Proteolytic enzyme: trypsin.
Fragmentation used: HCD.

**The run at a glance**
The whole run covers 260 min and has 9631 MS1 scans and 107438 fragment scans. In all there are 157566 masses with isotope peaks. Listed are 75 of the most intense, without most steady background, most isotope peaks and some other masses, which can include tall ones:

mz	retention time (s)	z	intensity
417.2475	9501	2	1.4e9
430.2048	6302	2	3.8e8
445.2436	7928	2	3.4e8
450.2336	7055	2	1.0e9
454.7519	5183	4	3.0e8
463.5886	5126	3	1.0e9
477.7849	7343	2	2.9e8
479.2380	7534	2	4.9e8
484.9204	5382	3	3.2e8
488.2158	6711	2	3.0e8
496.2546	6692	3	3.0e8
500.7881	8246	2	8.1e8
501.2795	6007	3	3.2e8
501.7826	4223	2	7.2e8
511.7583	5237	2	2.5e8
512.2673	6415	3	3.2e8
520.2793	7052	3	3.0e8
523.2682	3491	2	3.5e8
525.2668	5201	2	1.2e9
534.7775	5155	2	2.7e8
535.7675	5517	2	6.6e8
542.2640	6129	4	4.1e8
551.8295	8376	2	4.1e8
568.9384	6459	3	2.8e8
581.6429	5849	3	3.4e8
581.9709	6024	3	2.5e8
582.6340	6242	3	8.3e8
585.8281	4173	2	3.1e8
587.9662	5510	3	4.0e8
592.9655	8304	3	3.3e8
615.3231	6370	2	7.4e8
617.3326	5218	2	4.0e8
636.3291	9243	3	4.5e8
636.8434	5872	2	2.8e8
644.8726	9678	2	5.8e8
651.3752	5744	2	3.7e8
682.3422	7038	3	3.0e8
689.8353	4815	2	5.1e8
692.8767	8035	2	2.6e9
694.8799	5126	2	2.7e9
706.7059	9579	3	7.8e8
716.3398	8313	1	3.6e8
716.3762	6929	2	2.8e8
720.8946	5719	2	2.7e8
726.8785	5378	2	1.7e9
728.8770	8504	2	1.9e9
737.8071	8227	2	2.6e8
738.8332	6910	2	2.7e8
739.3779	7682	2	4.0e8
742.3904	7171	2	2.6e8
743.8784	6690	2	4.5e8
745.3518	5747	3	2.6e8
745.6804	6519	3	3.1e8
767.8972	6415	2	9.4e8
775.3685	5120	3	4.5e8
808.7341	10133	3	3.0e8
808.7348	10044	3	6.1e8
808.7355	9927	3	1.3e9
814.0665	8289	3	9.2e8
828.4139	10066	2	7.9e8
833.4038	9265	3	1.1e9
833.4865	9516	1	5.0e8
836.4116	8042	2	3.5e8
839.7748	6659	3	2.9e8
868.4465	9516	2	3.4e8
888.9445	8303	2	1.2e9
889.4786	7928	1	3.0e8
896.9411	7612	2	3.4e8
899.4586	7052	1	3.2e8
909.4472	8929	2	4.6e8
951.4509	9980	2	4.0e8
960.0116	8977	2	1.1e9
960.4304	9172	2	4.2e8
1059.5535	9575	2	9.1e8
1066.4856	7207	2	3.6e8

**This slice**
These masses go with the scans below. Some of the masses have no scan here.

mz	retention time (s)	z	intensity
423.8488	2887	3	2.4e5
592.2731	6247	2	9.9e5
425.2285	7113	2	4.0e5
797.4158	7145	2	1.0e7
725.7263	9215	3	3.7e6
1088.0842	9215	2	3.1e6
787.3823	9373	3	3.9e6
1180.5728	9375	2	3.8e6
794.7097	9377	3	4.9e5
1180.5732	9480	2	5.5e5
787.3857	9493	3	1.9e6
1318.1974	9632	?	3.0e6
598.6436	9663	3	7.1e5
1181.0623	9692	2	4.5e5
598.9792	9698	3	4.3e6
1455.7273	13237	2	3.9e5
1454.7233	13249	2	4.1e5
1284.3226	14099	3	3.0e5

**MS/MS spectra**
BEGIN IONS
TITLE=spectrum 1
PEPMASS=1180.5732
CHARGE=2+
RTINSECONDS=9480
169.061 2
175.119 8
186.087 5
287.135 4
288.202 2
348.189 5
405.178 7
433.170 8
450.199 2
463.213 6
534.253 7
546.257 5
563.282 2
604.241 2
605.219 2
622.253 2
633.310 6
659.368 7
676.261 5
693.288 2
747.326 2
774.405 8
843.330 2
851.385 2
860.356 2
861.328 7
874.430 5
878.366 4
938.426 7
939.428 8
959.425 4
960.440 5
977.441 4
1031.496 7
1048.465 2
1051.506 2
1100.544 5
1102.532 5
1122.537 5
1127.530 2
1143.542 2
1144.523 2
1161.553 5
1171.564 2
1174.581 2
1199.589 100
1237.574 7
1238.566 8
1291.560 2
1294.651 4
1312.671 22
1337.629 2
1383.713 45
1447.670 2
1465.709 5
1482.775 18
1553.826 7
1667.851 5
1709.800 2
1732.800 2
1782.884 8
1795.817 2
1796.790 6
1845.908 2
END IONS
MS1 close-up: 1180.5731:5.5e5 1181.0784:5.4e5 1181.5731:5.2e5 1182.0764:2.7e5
Candidate sequences:
#1 GQATGYDNAVALPAAADDEEIIR [very strong, 99%]
Labelled peaks: 169.06 [b2-17], 175.12 [y1], 186.09 [b2], 288.20 [y2], 659.37 [y5], 676.26 [b7-17], 693.29 [b7], 774.41 [y6], 860.36 [b9-18], 861.33 [b9-17], 878.37 [b9], 959.43 [b10-18], 977.44 [b10], 1031.50 [y9], 1048.47 [b11], 1102.53 [y10], 1143.54 [b12-18], 1144.52 [b12-17], 1161.55 [b12], 1171.56 [precursor-18^2], 1199.59 [y11], 1294.65 [y12-18], 1312.67 [y12], 1383.71 [y13], 1482.78 [y14], 1553.83 [y15], 1667.85 [y16], 1782.88 [y17]

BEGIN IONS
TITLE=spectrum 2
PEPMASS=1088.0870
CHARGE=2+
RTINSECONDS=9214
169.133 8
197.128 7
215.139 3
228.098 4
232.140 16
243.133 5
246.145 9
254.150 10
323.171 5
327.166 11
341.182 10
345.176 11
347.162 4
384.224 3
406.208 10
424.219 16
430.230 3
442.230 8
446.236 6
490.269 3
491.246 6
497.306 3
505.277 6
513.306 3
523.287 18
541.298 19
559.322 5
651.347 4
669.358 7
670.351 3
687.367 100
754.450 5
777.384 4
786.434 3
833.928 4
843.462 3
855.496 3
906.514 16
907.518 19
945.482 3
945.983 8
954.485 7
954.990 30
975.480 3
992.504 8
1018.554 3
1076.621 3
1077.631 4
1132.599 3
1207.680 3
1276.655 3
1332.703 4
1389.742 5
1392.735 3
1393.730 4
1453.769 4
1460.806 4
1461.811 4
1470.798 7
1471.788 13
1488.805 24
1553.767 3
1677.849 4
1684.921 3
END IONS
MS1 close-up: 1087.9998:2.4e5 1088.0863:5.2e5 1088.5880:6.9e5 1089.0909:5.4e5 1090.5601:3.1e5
Candidate sequences:
#1 VLNGLKETYNSLGVPVGSTVQ [very strong, 99%]
Labelled peaks: 246.15 [y2], 254.15 [int. GVP], 341.18 [int. PVGS], 345.18 [int. VGST], 384.22 [b4], 442.23 [int. PVGST], 491.25 [y5], 497.31 [b5], 541.30 [int. PVGSTV], 669.36 [y7-18], 687.37 [y7], 754.45 [b7], 786.43 [y8], 843.46 [y9], 855.50 [b8], 1018.55 [b9], 1132.60 [b10], 1332.70 [b12], 1389.74 [b13], 1460.81 [a14], 1461.81 [a14 isotope], 1470.80 [b14-18], 1471.79 [b14-17], 1488.81 [b14], 1684.92 [b16]

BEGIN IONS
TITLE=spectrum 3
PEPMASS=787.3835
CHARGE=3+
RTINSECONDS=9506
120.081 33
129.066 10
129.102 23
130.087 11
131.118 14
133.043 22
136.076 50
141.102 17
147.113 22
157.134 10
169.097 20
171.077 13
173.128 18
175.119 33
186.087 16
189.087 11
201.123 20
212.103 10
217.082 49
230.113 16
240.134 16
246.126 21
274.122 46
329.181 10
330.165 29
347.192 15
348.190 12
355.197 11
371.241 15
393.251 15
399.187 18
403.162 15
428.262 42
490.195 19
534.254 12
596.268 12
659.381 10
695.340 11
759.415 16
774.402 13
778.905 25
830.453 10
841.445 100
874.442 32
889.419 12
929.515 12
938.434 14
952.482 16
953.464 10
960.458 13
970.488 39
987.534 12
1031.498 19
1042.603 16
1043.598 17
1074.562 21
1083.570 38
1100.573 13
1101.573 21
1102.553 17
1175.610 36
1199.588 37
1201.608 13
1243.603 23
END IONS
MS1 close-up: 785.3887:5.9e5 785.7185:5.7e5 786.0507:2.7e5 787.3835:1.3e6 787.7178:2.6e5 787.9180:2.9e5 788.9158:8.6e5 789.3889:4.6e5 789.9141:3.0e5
The same neutral mass as scan 1, at another charge and at about the same time. Shared peaks include scan 1's b2, y1, y5, y6, y9, y10 and y11.
Candidate sequences:
#1 GQATGYDNAVALPAAADDEEIIR [strong, 90%]
Labelled peaks: 136.08 [imm Y], 175.12 [y1], 186.09 [b2], 659.38 [y5], 774.40 [y6], 889.42 [y7], 960.46 [y8], 1031.50 [y9], 1102.55 [y10], 1199.59 [y11]

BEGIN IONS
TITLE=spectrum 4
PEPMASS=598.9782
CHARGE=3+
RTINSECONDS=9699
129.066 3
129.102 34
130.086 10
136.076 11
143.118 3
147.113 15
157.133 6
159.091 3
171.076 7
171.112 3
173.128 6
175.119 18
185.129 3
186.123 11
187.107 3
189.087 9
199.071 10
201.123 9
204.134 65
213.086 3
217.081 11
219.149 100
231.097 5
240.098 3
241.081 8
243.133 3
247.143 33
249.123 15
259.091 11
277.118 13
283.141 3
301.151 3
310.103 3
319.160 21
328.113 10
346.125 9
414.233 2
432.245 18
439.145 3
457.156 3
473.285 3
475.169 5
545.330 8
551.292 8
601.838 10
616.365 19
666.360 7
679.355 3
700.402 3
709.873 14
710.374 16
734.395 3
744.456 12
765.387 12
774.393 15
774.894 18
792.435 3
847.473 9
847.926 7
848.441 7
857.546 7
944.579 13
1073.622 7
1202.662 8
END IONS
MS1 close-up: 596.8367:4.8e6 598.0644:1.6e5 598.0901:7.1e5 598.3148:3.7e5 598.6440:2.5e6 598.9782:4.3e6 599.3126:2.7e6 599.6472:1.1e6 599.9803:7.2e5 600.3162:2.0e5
Candidate sequences:
#1 VFESEEESLKAILDGK at M+1 [very strong, 99%]
Labelled peaks: 129.10 [y1-18], 130.09 [y1-17], 147.11 [y1], 157.13 [int. AI-28], 173.13 [int. SL-28], 185.13 [int. AI], 186.12 [y2-18], 187.11 [y2-17], 189.09 [int. ES-28], 199.07 [int. ES-18], 201.12 [int. SL], 204.13 [y2], 217.08 [int. ES], 219.15 [a2], 231.10 [int. EE-28], 241.08 [int. EE-18], 247.14 [b2], 249.12 [int. FE-28], 259.09 [int. EE], 277.12 [int. FE], 301.15 [y3-18], 319.16 [y3], 328.11 [int. ESE-18], 346.13 [int. ESE], 414.23 [y4-18], 432.25 [y4], 475.17 [int. ESEE], 545.33 [y5], 601.84 [y11^2], 616.37 [y6], 666.36 [y12^2], 709.87 [y13^2], 710.37 [y13^2 isotope], 744.46 [y7], 765.39 [y14-18^2], 774.39 [y14^2], 774.89 [y14^2 isotope], 847.93 [y15^2], 857.55 [y8], 944.58 [y9], 1073.62 [y10], 1202.66 [y11]

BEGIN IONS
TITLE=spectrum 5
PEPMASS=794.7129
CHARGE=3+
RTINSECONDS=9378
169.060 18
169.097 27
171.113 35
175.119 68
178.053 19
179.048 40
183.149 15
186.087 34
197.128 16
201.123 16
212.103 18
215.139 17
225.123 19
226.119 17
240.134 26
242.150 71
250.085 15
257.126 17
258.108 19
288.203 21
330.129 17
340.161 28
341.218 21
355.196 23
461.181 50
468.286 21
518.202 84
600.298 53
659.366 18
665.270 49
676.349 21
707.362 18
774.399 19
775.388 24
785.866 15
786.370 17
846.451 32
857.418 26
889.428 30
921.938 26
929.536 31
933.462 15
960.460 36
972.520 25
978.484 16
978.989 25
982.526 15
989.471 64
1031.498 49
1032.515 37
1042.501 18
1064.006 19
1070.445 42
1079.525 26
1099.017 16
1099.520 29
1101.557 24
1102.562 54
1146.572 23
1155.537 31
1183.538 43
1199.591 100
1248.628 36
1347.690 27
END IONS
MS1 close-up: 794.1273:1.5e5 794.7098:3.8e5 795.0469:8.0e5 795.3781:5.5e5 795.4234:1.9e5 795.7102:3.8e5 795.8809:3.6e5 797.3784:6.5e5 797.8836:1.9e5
Relative to scan 1, the neutral mass is about 21.99 Da heavier. The peaks in common include that scan's b2, y1, y2, y5, y6, y9 and y11. Shifted by that mass: scan 1's b11 to 1070.45, b12 to 1183.54.
Candidate sequences:
#1 GQATGYDNAVALPAAADDEEIIR with a sodium ion in place of a proton (+21.982 Da) (unlocalised) [strong, 90%]
Labelled peaks: 169.06 [b2-17], 175.12 [y1], 186.09 [b2], 240.13 [int. PAA], 242.15 [int. AVA], 257.13 [b3], 258.11 [int. AAD], 288.20 [y2], 340.16 [b4-18], 600.30 [y11^2], 659.37 [y5], 774.40 [y6], 889.43 [y7], 960.46 [y8], 1031.50 [y9], 1070.45 [b11], 1099.02 [y21^2], 1099.52 [y21^2 isotope], 1155.54 [a12], 1183.54 [b12], 1199.59 [y11]

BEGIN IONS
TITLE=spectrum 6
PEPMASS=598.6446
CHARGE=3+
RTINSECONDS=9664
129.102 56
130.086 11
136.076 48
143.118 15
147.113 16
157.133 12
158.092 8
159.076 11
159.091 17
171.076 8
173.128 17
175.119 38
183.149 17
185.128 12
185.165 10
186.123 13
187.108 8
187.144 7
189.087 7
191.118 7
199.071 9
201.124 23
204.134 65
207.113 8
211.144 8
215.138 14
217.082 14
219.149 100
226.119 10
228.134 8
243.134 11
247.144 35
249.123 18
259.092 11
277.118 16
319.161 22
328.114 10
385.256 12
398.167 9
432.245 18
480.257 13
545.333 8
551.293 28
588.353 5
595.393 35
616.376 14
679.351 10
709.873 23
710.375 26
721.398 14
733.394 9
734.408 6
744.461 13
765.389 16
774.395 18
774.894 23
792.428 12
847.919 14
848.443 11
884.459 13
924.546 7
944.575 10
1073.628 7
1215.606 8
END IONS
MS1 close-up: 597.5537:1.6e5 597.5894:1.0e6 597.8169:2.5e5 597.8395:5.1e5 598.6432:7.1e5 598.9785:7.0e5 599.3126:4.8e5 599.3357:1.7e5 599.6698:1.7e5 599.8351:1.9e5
Candidate sequences:
#1 VFESEEESLKAILDGK [very strong, 99%]
Labelled peaks: 129.10 [y1-18], 130.09 [y1-17], 147.11 [y1], 186.12 [y2-18], 187.11 [y2-17], 204.13 [y2], 219.15 [a2], 247.14 [b2], 319.16 [y3], 432.25 [y4], 545.33 [y5], 709.87 [y13^2], 710.38 [y13^2 isotope], 744.46 [y7], 765.39 [y14-18^2], 774.40 [y14^2], 774.89 [y14^2 isotope], 944.58 [y9], 1073.63 [y10]

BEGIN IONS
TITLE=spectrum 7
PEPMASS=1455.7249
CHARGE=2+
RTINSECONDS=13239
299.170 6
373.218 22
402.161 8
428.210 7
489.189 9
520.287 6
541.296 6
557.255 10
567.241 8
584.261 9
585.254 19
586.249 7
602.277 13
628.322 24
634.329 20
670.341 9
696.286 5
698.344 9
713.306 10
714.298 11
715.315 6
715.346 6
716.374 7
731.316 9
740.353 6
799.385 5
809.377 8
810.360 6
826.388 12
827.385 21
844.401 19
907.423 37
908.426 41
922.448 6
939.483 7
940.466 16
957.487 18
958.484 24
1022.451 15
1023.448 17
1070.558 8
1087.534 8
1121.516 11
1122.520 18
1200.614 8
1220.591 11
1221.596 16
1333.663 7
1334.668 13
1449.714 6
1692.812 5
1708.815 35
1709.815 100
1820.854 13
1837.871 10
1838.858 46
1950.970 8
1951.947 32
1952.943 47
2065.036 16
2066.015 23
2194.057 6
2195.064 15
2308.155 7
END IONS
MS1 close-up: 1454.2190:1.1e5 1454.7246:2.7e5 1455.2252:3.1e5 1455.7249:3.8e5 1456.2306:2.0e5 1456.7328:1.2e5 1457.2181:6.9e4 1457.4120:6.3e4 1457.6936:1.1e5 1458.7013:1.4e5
Candidate sequences:
#1 LSSENALEIIEPYDIVVDGTDNFPTR at M+3 [strong, 95%]
#2 LSSENAELIIEPYDIVVDGTDNFPTR at M+3 [very weak, 5%]
Labelled peaks for the leading candidate: 299.17 [int. NAL], 373.22 [y3], 402.16 [int. SENA], 428.21 [int. ENAL], 520.29 [y4], 584.26 [b6-18], 585.25 [b6-17], 602.28 [b6], 634.33 [y5], 826.39 [b8-18], 827.39 [b8-17], 844.40 [b8], 907.42 [y8], 908.43 [y8 isotope], 939.48 [b9-18], 940.47 [b9-17], 957.49 [b9], 958.48 [b9 isotope], 1022.45 [y9], 1023.45 [y9 isotope], 1070.56 [b10], 1121.52 [y10], 1122.52 [y10 isotope], 1220.59 [y11], 1221.60 [y11 isotope], 1333.66 [y12], 1334.67 [y12 isotope], 1708.82 [y15], 1709.82 [y15 isotope], 1837.87 [y16]

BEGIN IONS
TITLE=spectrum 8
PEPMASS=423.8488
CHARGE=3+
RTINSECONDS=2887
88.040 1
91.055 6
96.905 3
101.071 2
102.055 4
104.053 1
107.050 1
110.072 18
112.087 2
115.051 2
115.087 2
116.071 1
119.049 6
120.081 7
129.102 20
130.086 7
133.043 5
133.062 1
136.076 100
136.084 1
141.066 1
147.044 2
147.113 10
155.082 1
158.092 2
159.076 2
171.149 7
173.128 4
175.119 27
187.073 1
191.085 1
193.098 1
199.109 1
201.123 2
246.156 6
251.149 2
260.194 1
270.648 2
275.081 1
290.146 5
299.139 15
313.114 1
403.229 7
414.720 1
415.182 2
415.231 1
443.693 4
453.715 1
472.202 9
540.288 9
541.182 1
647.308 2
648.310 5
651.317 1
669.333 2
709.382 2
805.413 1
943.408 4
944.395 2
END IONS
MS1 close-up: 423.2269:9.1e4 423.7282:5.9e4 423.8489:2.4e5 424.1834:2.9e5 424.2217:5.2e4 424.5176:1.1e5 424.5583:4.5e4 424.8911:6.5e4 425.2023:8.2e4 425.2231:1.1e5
Candidate sequences: none found

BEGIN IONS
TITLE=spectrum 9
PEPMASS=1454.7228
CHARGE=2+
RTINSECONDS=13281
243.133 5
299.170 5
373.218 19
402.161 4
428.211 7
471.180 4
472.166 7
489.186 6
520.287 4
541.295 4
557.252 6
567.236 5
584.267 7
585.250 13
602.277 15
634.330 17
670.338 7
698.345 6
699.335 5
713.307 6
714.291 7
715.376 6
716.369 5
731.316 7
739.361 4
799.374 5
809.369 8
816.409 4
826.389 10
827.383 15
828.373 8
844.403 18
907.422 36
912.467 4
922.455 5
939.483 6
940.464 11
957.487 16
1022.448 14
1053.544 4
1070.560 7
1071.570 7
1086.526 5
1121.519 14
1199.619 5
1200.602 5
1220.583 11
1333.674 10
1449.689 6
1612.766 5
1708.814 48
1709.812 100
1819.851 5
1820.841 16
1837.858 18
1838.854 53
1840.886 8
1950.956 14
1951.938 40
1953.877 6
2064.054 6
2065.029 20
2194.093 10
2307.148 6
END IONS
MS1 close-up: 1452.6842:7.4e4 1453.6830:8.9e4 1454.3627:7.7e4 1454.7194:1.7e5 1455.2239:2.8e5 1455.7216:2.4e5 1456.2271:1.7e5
Candidate sequences:
#1 LSSENALEIIEPYDIVVDGTDNFPTR at M+1 [strong, 90%]
#2 LSSENAELIIEPYDIVVDGTDNFPTR at M+1 [very weak, 5%]
Labelled peaks for the leading candidate: 243.13 [int. LE], 299.17 [int. NAL], 373.22 [y3], 402.16 [int. SENA], 428.21 [int. ENAL], 520.29 [y4], 584.27 [b6-18], 585.25 [b6-17], 602.28 [b6], 634.33 [y5], 816.41 [a8], 826.39 [b8-18], 827.38 [b8-17], 844.40 [b8], 907.42 [y8], 939.48 [b9-18], 940.46 [b9-17], 957.49 [b9], 1022.45 [y9], 1053.54 [b10-17], 1070.56 [b10], 1071.57 [b10 isotope], 1121.52 [y10], 1199.62 [b11], 1220.58 [y11], 1333.67 [y12], 1708.81 [y15], 1709.81 [y15 isotope], 1819.85 [y16-18], 1820.84 [y16-17], 1837.86 [y16], 1838.85 [y16 isotope], 1950.96 [y17]

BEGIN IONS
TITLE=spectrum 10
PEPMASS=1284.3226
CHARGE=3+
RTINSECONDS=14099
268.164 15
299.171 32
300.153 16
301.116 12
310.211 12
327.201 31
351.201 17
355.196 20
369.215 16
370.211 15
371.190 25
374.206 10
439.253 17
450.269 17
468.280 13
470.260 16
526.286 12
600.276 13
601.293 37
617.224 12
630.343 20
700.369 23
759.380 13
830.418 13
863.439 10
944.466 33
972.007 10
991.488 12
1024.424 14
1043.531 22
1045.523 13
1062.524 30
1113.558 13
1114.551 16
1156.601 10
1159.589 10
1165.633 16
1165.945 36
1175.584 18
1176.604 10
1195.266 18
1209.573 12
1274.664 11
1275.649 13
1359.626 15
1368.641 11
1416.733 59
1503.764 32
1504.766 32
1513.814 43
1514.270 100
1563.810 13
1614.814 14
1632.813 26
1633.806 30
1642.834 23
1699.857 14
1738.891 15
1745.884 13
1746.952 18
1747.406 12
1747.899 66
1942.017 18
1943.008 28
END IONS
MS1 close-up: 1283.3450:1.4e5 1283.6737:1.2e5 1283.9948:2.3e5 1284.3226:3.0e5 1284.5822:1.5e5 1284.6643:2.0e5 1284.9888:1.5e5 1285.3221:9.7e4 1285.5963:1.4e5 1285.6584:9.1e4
Candidate sequences:
#1 AEVAVMVYQALVQDNNFP[Oxidation]VIESPYLVNAEATDVPK at M+1 [very strong, 99%]
Labelled peaks: 300.15 [b3], 327.20 [int. LVN], 371.19 [b4], 374.21 [int. PYL], 470.26 [b5], 601.29 [b6], 630.34 [y6], 700.37 [b7], 759.38 [y7], 830.42 [y8], 863.44 [b8], 944.47 [y9], 991.49 [b9], 1043.53 [y10], 1062.52 [b10], 1156.60 [y11], 1274.66 [b12], 1416.73 [y13], 1503.76 [y14], 1504.77 [y14 isotope], 1632.81 [y15], 1633.81 [y15 isotope]

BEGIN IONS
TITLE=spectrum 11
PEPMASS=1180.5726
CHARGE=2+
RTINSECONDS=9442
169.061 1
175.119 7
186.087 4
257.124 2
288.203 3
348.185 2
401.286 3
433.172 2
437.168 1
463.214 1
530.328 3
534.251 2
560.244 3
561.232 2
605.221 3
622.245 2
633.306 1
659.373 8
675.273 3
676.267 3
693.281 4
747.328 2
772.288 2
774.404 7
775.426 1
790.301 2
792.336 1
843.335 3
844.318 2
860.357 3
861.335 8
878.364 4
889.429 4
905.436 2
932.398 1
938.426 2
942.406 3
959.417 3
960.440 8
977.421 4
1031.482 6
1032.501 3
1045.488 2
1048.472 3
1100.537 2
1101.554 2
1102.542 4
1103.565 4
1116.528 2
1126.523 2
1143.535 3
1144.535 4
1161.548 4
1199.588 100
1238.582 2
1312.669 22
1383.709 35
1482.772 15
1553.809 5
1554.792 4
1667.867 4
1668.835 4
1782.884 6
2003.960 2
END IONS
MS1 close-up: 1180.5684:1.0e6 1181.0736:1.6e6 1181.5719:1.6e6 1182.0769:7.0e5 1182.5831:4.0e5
Same precursor as scan 1. The peaks in common include scan 1's y10, y11, y12, y13, y14, y15, y16 and y17.
Candidate sequences:
#1 GQATGYDNAVALPAAADDEEIIR [very strong, 99%]
Labelled peaks: 169.06 [b2-17], 175.12 [y1], 186.09 [b2], 257.12 [b3], 288.20 [y2], 401.29 [y3], 437.17 [int. TGYD], 530.33 [y4], 560.24 [b6-18], 561.23 [b6-17], 659.37 [y5], 675.27 [b7-18], 676.27 [b7-17], 693.28 [b7], 774.40 [y6], 790.30 [b8-17], 860.36 [b9-18], 861.34 [b9-17], 878.36 [b9], 889.43 [y7], 959.42 [b10-18], 977.42 [b10], 1031.48 [y9], 1048.47 [b11], 1102.54 [y10], 1143.54 [b12-18], 1144.54 [b12-17], 1161.55 [b12], 1199.59 [y11], 1312.67 [y12], 1383.71 [y13], 1482.77 [y14], 1553.81 [y15], 1667.87 [y16], 1782.88 [y17]

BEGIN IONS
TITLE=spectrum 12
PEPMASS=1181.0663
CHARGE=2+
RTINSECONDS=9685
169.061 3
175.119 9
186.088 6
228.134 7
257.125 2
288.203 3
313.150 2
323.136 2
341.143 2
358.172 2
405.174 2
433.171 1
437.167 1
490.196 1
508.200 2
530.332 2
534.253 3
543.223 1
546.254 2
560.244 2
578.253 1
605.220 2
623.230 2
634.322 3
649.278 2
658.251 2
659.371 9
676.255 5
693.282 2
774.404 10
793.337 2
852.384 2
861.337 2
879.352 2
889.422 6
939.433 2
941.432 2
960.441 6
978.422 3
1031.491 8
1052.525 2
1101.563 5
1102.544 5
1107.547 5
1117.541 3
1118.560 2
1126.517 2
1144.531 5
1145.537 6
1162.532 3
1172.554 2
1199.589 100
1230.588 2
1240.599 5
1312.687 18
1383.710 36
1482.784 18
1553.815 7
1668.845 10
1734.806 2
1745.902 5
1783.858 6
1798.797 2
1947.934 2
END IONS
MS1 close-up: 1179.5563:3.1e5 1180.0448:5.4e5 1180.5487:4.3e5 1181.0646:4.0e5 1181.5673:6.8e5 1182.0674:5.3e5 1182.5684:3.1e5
Against scan 1, this peptide measures about 0.99 Da heavier. Shared peaks include scan 1's y6, y9, y10, y11, y12, y13, y14 and y15. Moved by the same mass: that scan's b9 to 879.35, b10 to 978.42, b12 to 1162.53, y16 to 1668.85, y17 to 1783.86.
Candidate sequences:
#1 GQATGYDN[Deamidated]AVALPAAADDEEIIR [very strong, 99%]
Labelled peaks: 169.06 [b2-17], 175.12 [y1], 186.09 [b2], 257.13 [b3], 288.20 [y2], 341.14 [b4-17], 358.17 [b4], 437.17 [int. TGYD], 530.33 [y4], 560.24 [b6-18], 578.25 [b6], 659.37 [y5], 676.26 [b7-17], 693.28 [b7], 774.40 [y6], 861.34 [b9-18], 879.35 [b9], 889.42 [y7], 978.42 [b10], 1031.49 [y9], 1102.54 [y10], 1144.53 [b12-18], 1145.54 [b12-18 isotope], 1162.53 [b12], 1172.55 [precursor-17^2], 1199.59 [y11], 1312.69 [y12], 1383.71 [y13], 1482.78 [y14], 1553.82 [y15], 1668.85 [y16], 1783.86 [y17]

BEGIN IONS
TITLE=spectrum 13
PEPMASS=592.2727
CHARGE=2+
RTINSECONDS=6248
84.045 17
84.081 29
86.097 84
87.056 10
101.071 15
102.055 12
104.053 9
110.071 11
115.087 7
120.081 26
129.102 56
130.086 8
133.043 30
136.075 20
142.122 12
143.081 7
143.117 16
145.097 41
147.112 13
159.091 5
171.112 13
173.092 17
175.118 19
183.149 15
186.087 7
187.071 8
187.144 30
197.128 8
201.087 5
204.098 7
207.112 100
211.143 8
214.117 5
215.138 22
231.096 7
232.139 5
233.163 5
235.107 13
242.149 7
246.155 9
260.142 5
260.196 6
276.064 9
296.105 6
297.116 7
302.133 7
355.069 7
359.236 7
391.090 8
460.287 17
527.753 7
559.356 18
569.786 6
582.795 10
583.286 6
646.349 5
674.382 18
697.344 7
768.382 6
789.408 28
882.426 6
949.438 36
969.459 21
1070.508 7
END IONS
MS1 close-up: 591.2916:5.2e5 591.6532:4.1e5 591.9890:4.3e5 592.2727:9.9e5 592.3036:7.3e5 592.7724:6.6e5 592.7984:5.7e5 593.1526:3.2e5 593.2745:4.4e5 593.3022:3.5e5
Candidate sequences:
#1 SFC[Carbamidomethyl]DDVTLAR [very strong, 99%]
Labelled peaks: 86.10 [imm L/I], 120.08 [imm F], 133.04 [imm C(cam)], 175.12 [y1], 207.11 [a2], 235.11 [b2], 246.16 [y2], 359.24 [y3], 391.09 [int. C[Carbamidomethyl]DD], 460.29 [y4], 559.36 [y5], 674.38 [y6], 789.41 [y7], 949.44 [y8]

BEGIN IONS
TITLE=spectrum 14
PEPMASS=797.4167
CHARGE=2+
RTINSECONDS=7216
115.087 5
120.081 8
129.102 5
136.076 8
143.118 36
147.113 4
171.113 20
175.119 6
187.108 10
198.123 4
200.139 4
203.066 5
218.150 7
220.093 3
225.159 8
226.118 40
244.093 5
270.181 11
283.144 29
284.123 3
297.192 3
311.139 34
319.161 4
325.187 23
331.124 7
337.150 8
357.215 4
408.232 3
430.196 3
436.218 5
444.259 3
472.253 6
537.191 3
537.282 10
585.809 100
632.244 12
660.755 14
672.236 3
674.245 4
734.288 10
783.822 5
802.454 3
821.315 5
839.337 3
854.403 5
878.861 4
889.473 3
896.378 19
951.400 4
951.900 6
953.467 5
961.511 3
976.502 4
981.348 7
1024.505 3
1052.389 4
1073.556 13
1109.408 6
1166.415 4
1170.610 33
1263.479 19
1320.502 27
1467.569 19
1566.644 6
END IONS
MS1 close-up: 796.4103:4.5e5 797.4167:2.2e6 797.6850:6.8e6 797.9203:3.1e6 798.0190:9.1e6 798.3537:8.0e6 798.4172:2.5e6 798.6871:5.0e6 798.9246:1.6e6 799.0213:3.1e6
Candidate sequences:
#1 YFIPPSSGGSGGGIVAK [very strong, 99%]
Labelled peaks: 120.08 [imm F], 129.10 [y1-18], 136.08 [imm Y], 147.11 [y1], 200.14 [y2-18], 218.15 [y2], 270.18 [int. GIV], 283.14 [a2], 311.14 [b2], 537.28 [y13^2], 585.81 [y14^2], 889.47 [y11], 976.50 [y12], 1073.56 [y13], 1170.61 [y14]

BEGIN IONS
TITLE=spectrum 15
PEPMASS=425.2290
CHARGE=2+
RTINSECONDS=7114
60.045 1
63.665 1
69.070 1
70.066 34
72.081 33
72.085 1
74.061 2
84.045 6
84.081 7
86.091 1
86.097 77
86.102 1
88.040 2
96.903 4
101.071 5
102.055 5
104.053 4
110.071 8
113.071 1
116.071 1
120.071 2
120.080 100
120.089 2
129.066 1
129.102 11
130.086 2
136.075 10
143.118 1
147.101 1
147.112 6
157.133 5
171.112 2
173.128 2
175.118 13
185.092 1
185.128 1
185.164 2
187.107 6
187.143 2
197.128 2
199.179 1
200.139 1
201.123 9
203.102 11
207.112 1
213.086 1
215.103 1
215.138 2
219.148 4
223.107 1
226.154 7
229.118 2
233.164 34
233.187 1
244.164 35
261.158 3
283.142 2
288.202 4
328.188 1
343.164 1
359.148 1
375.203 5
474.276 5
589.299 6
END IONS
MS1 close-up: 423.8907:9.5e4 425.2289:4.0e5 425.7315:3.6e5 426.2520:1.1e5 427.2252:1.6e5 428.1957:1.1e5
Candidate sequences:
#1 FLDVMPK [moderate, 80%]
Labelled peaks: 70.07 [imm P], 72.08 [imm V], 84.08 [imm K-17], 86.10 [imm L/I], 88.04 [imm D], 104.05 [imm M], 120.08 [imm F], 129.10 [y1-18], 130.09 [y1-17], 147.11 [y1], 187.11 [int. DV-28], 201.12 [int. LD-28], 215.10 [int. DV], 226.15 [y2-18], 229.12 [int. LD], 233.16 [a2], 244.16 [y2], 261.16 [b2], 328.19 [int. LDV], 375.20 [y3], 474.28 [y4], 589.30 [y5]

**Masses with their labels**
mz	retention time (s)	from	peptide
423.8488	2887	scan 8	not assigned
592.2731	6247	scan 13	SFC[Carbamidomethyl]DDVTLAR
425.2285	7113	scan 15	FLDVMPK (uncertain)
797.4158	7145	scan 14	YFIPPSSGGSGGGIVAK
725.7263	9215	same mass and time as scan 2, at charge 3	VLNGLKETYNSLGVPVGSTVQ
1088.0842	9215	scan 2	VLNGLKETYNSLGVPVGSTVQ
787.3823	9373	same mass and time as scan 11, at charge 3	GQATGYDNAVALPAAADDEEIIR
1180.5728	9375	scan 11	GQATGYDNAVALPAAADDEEIIR
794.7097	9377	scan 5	GQATGYDNAVALPAAADDEEIIR with a sodium ion in place of a proton (+21.982 Da) (unlocalised)
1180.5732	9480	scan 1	GQATGYDNAVALPAAADDEEIIR
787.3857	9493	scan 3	GQATGYDNAVALPAAADDEEIIR
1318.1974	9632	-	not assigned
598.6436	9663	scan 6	VFESEEESLKAILDGK
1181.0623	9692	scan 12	GQATGYDN[Deamidated]AVALPAAADDEEIIR
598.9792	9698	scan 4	VFESEEESLKAILDGK at M+1
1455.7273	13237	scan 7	LSSENALEIIEPYDIVVDGTDNFPTR at M+3
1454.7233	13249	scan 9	LSSENALEIIEPYDIVVDGTDNFPTR at M+1
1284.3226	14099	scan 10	AEVAVMVYQALVQDNNFP[Oxidation]VIESPYLVNAEATDVPK at M+1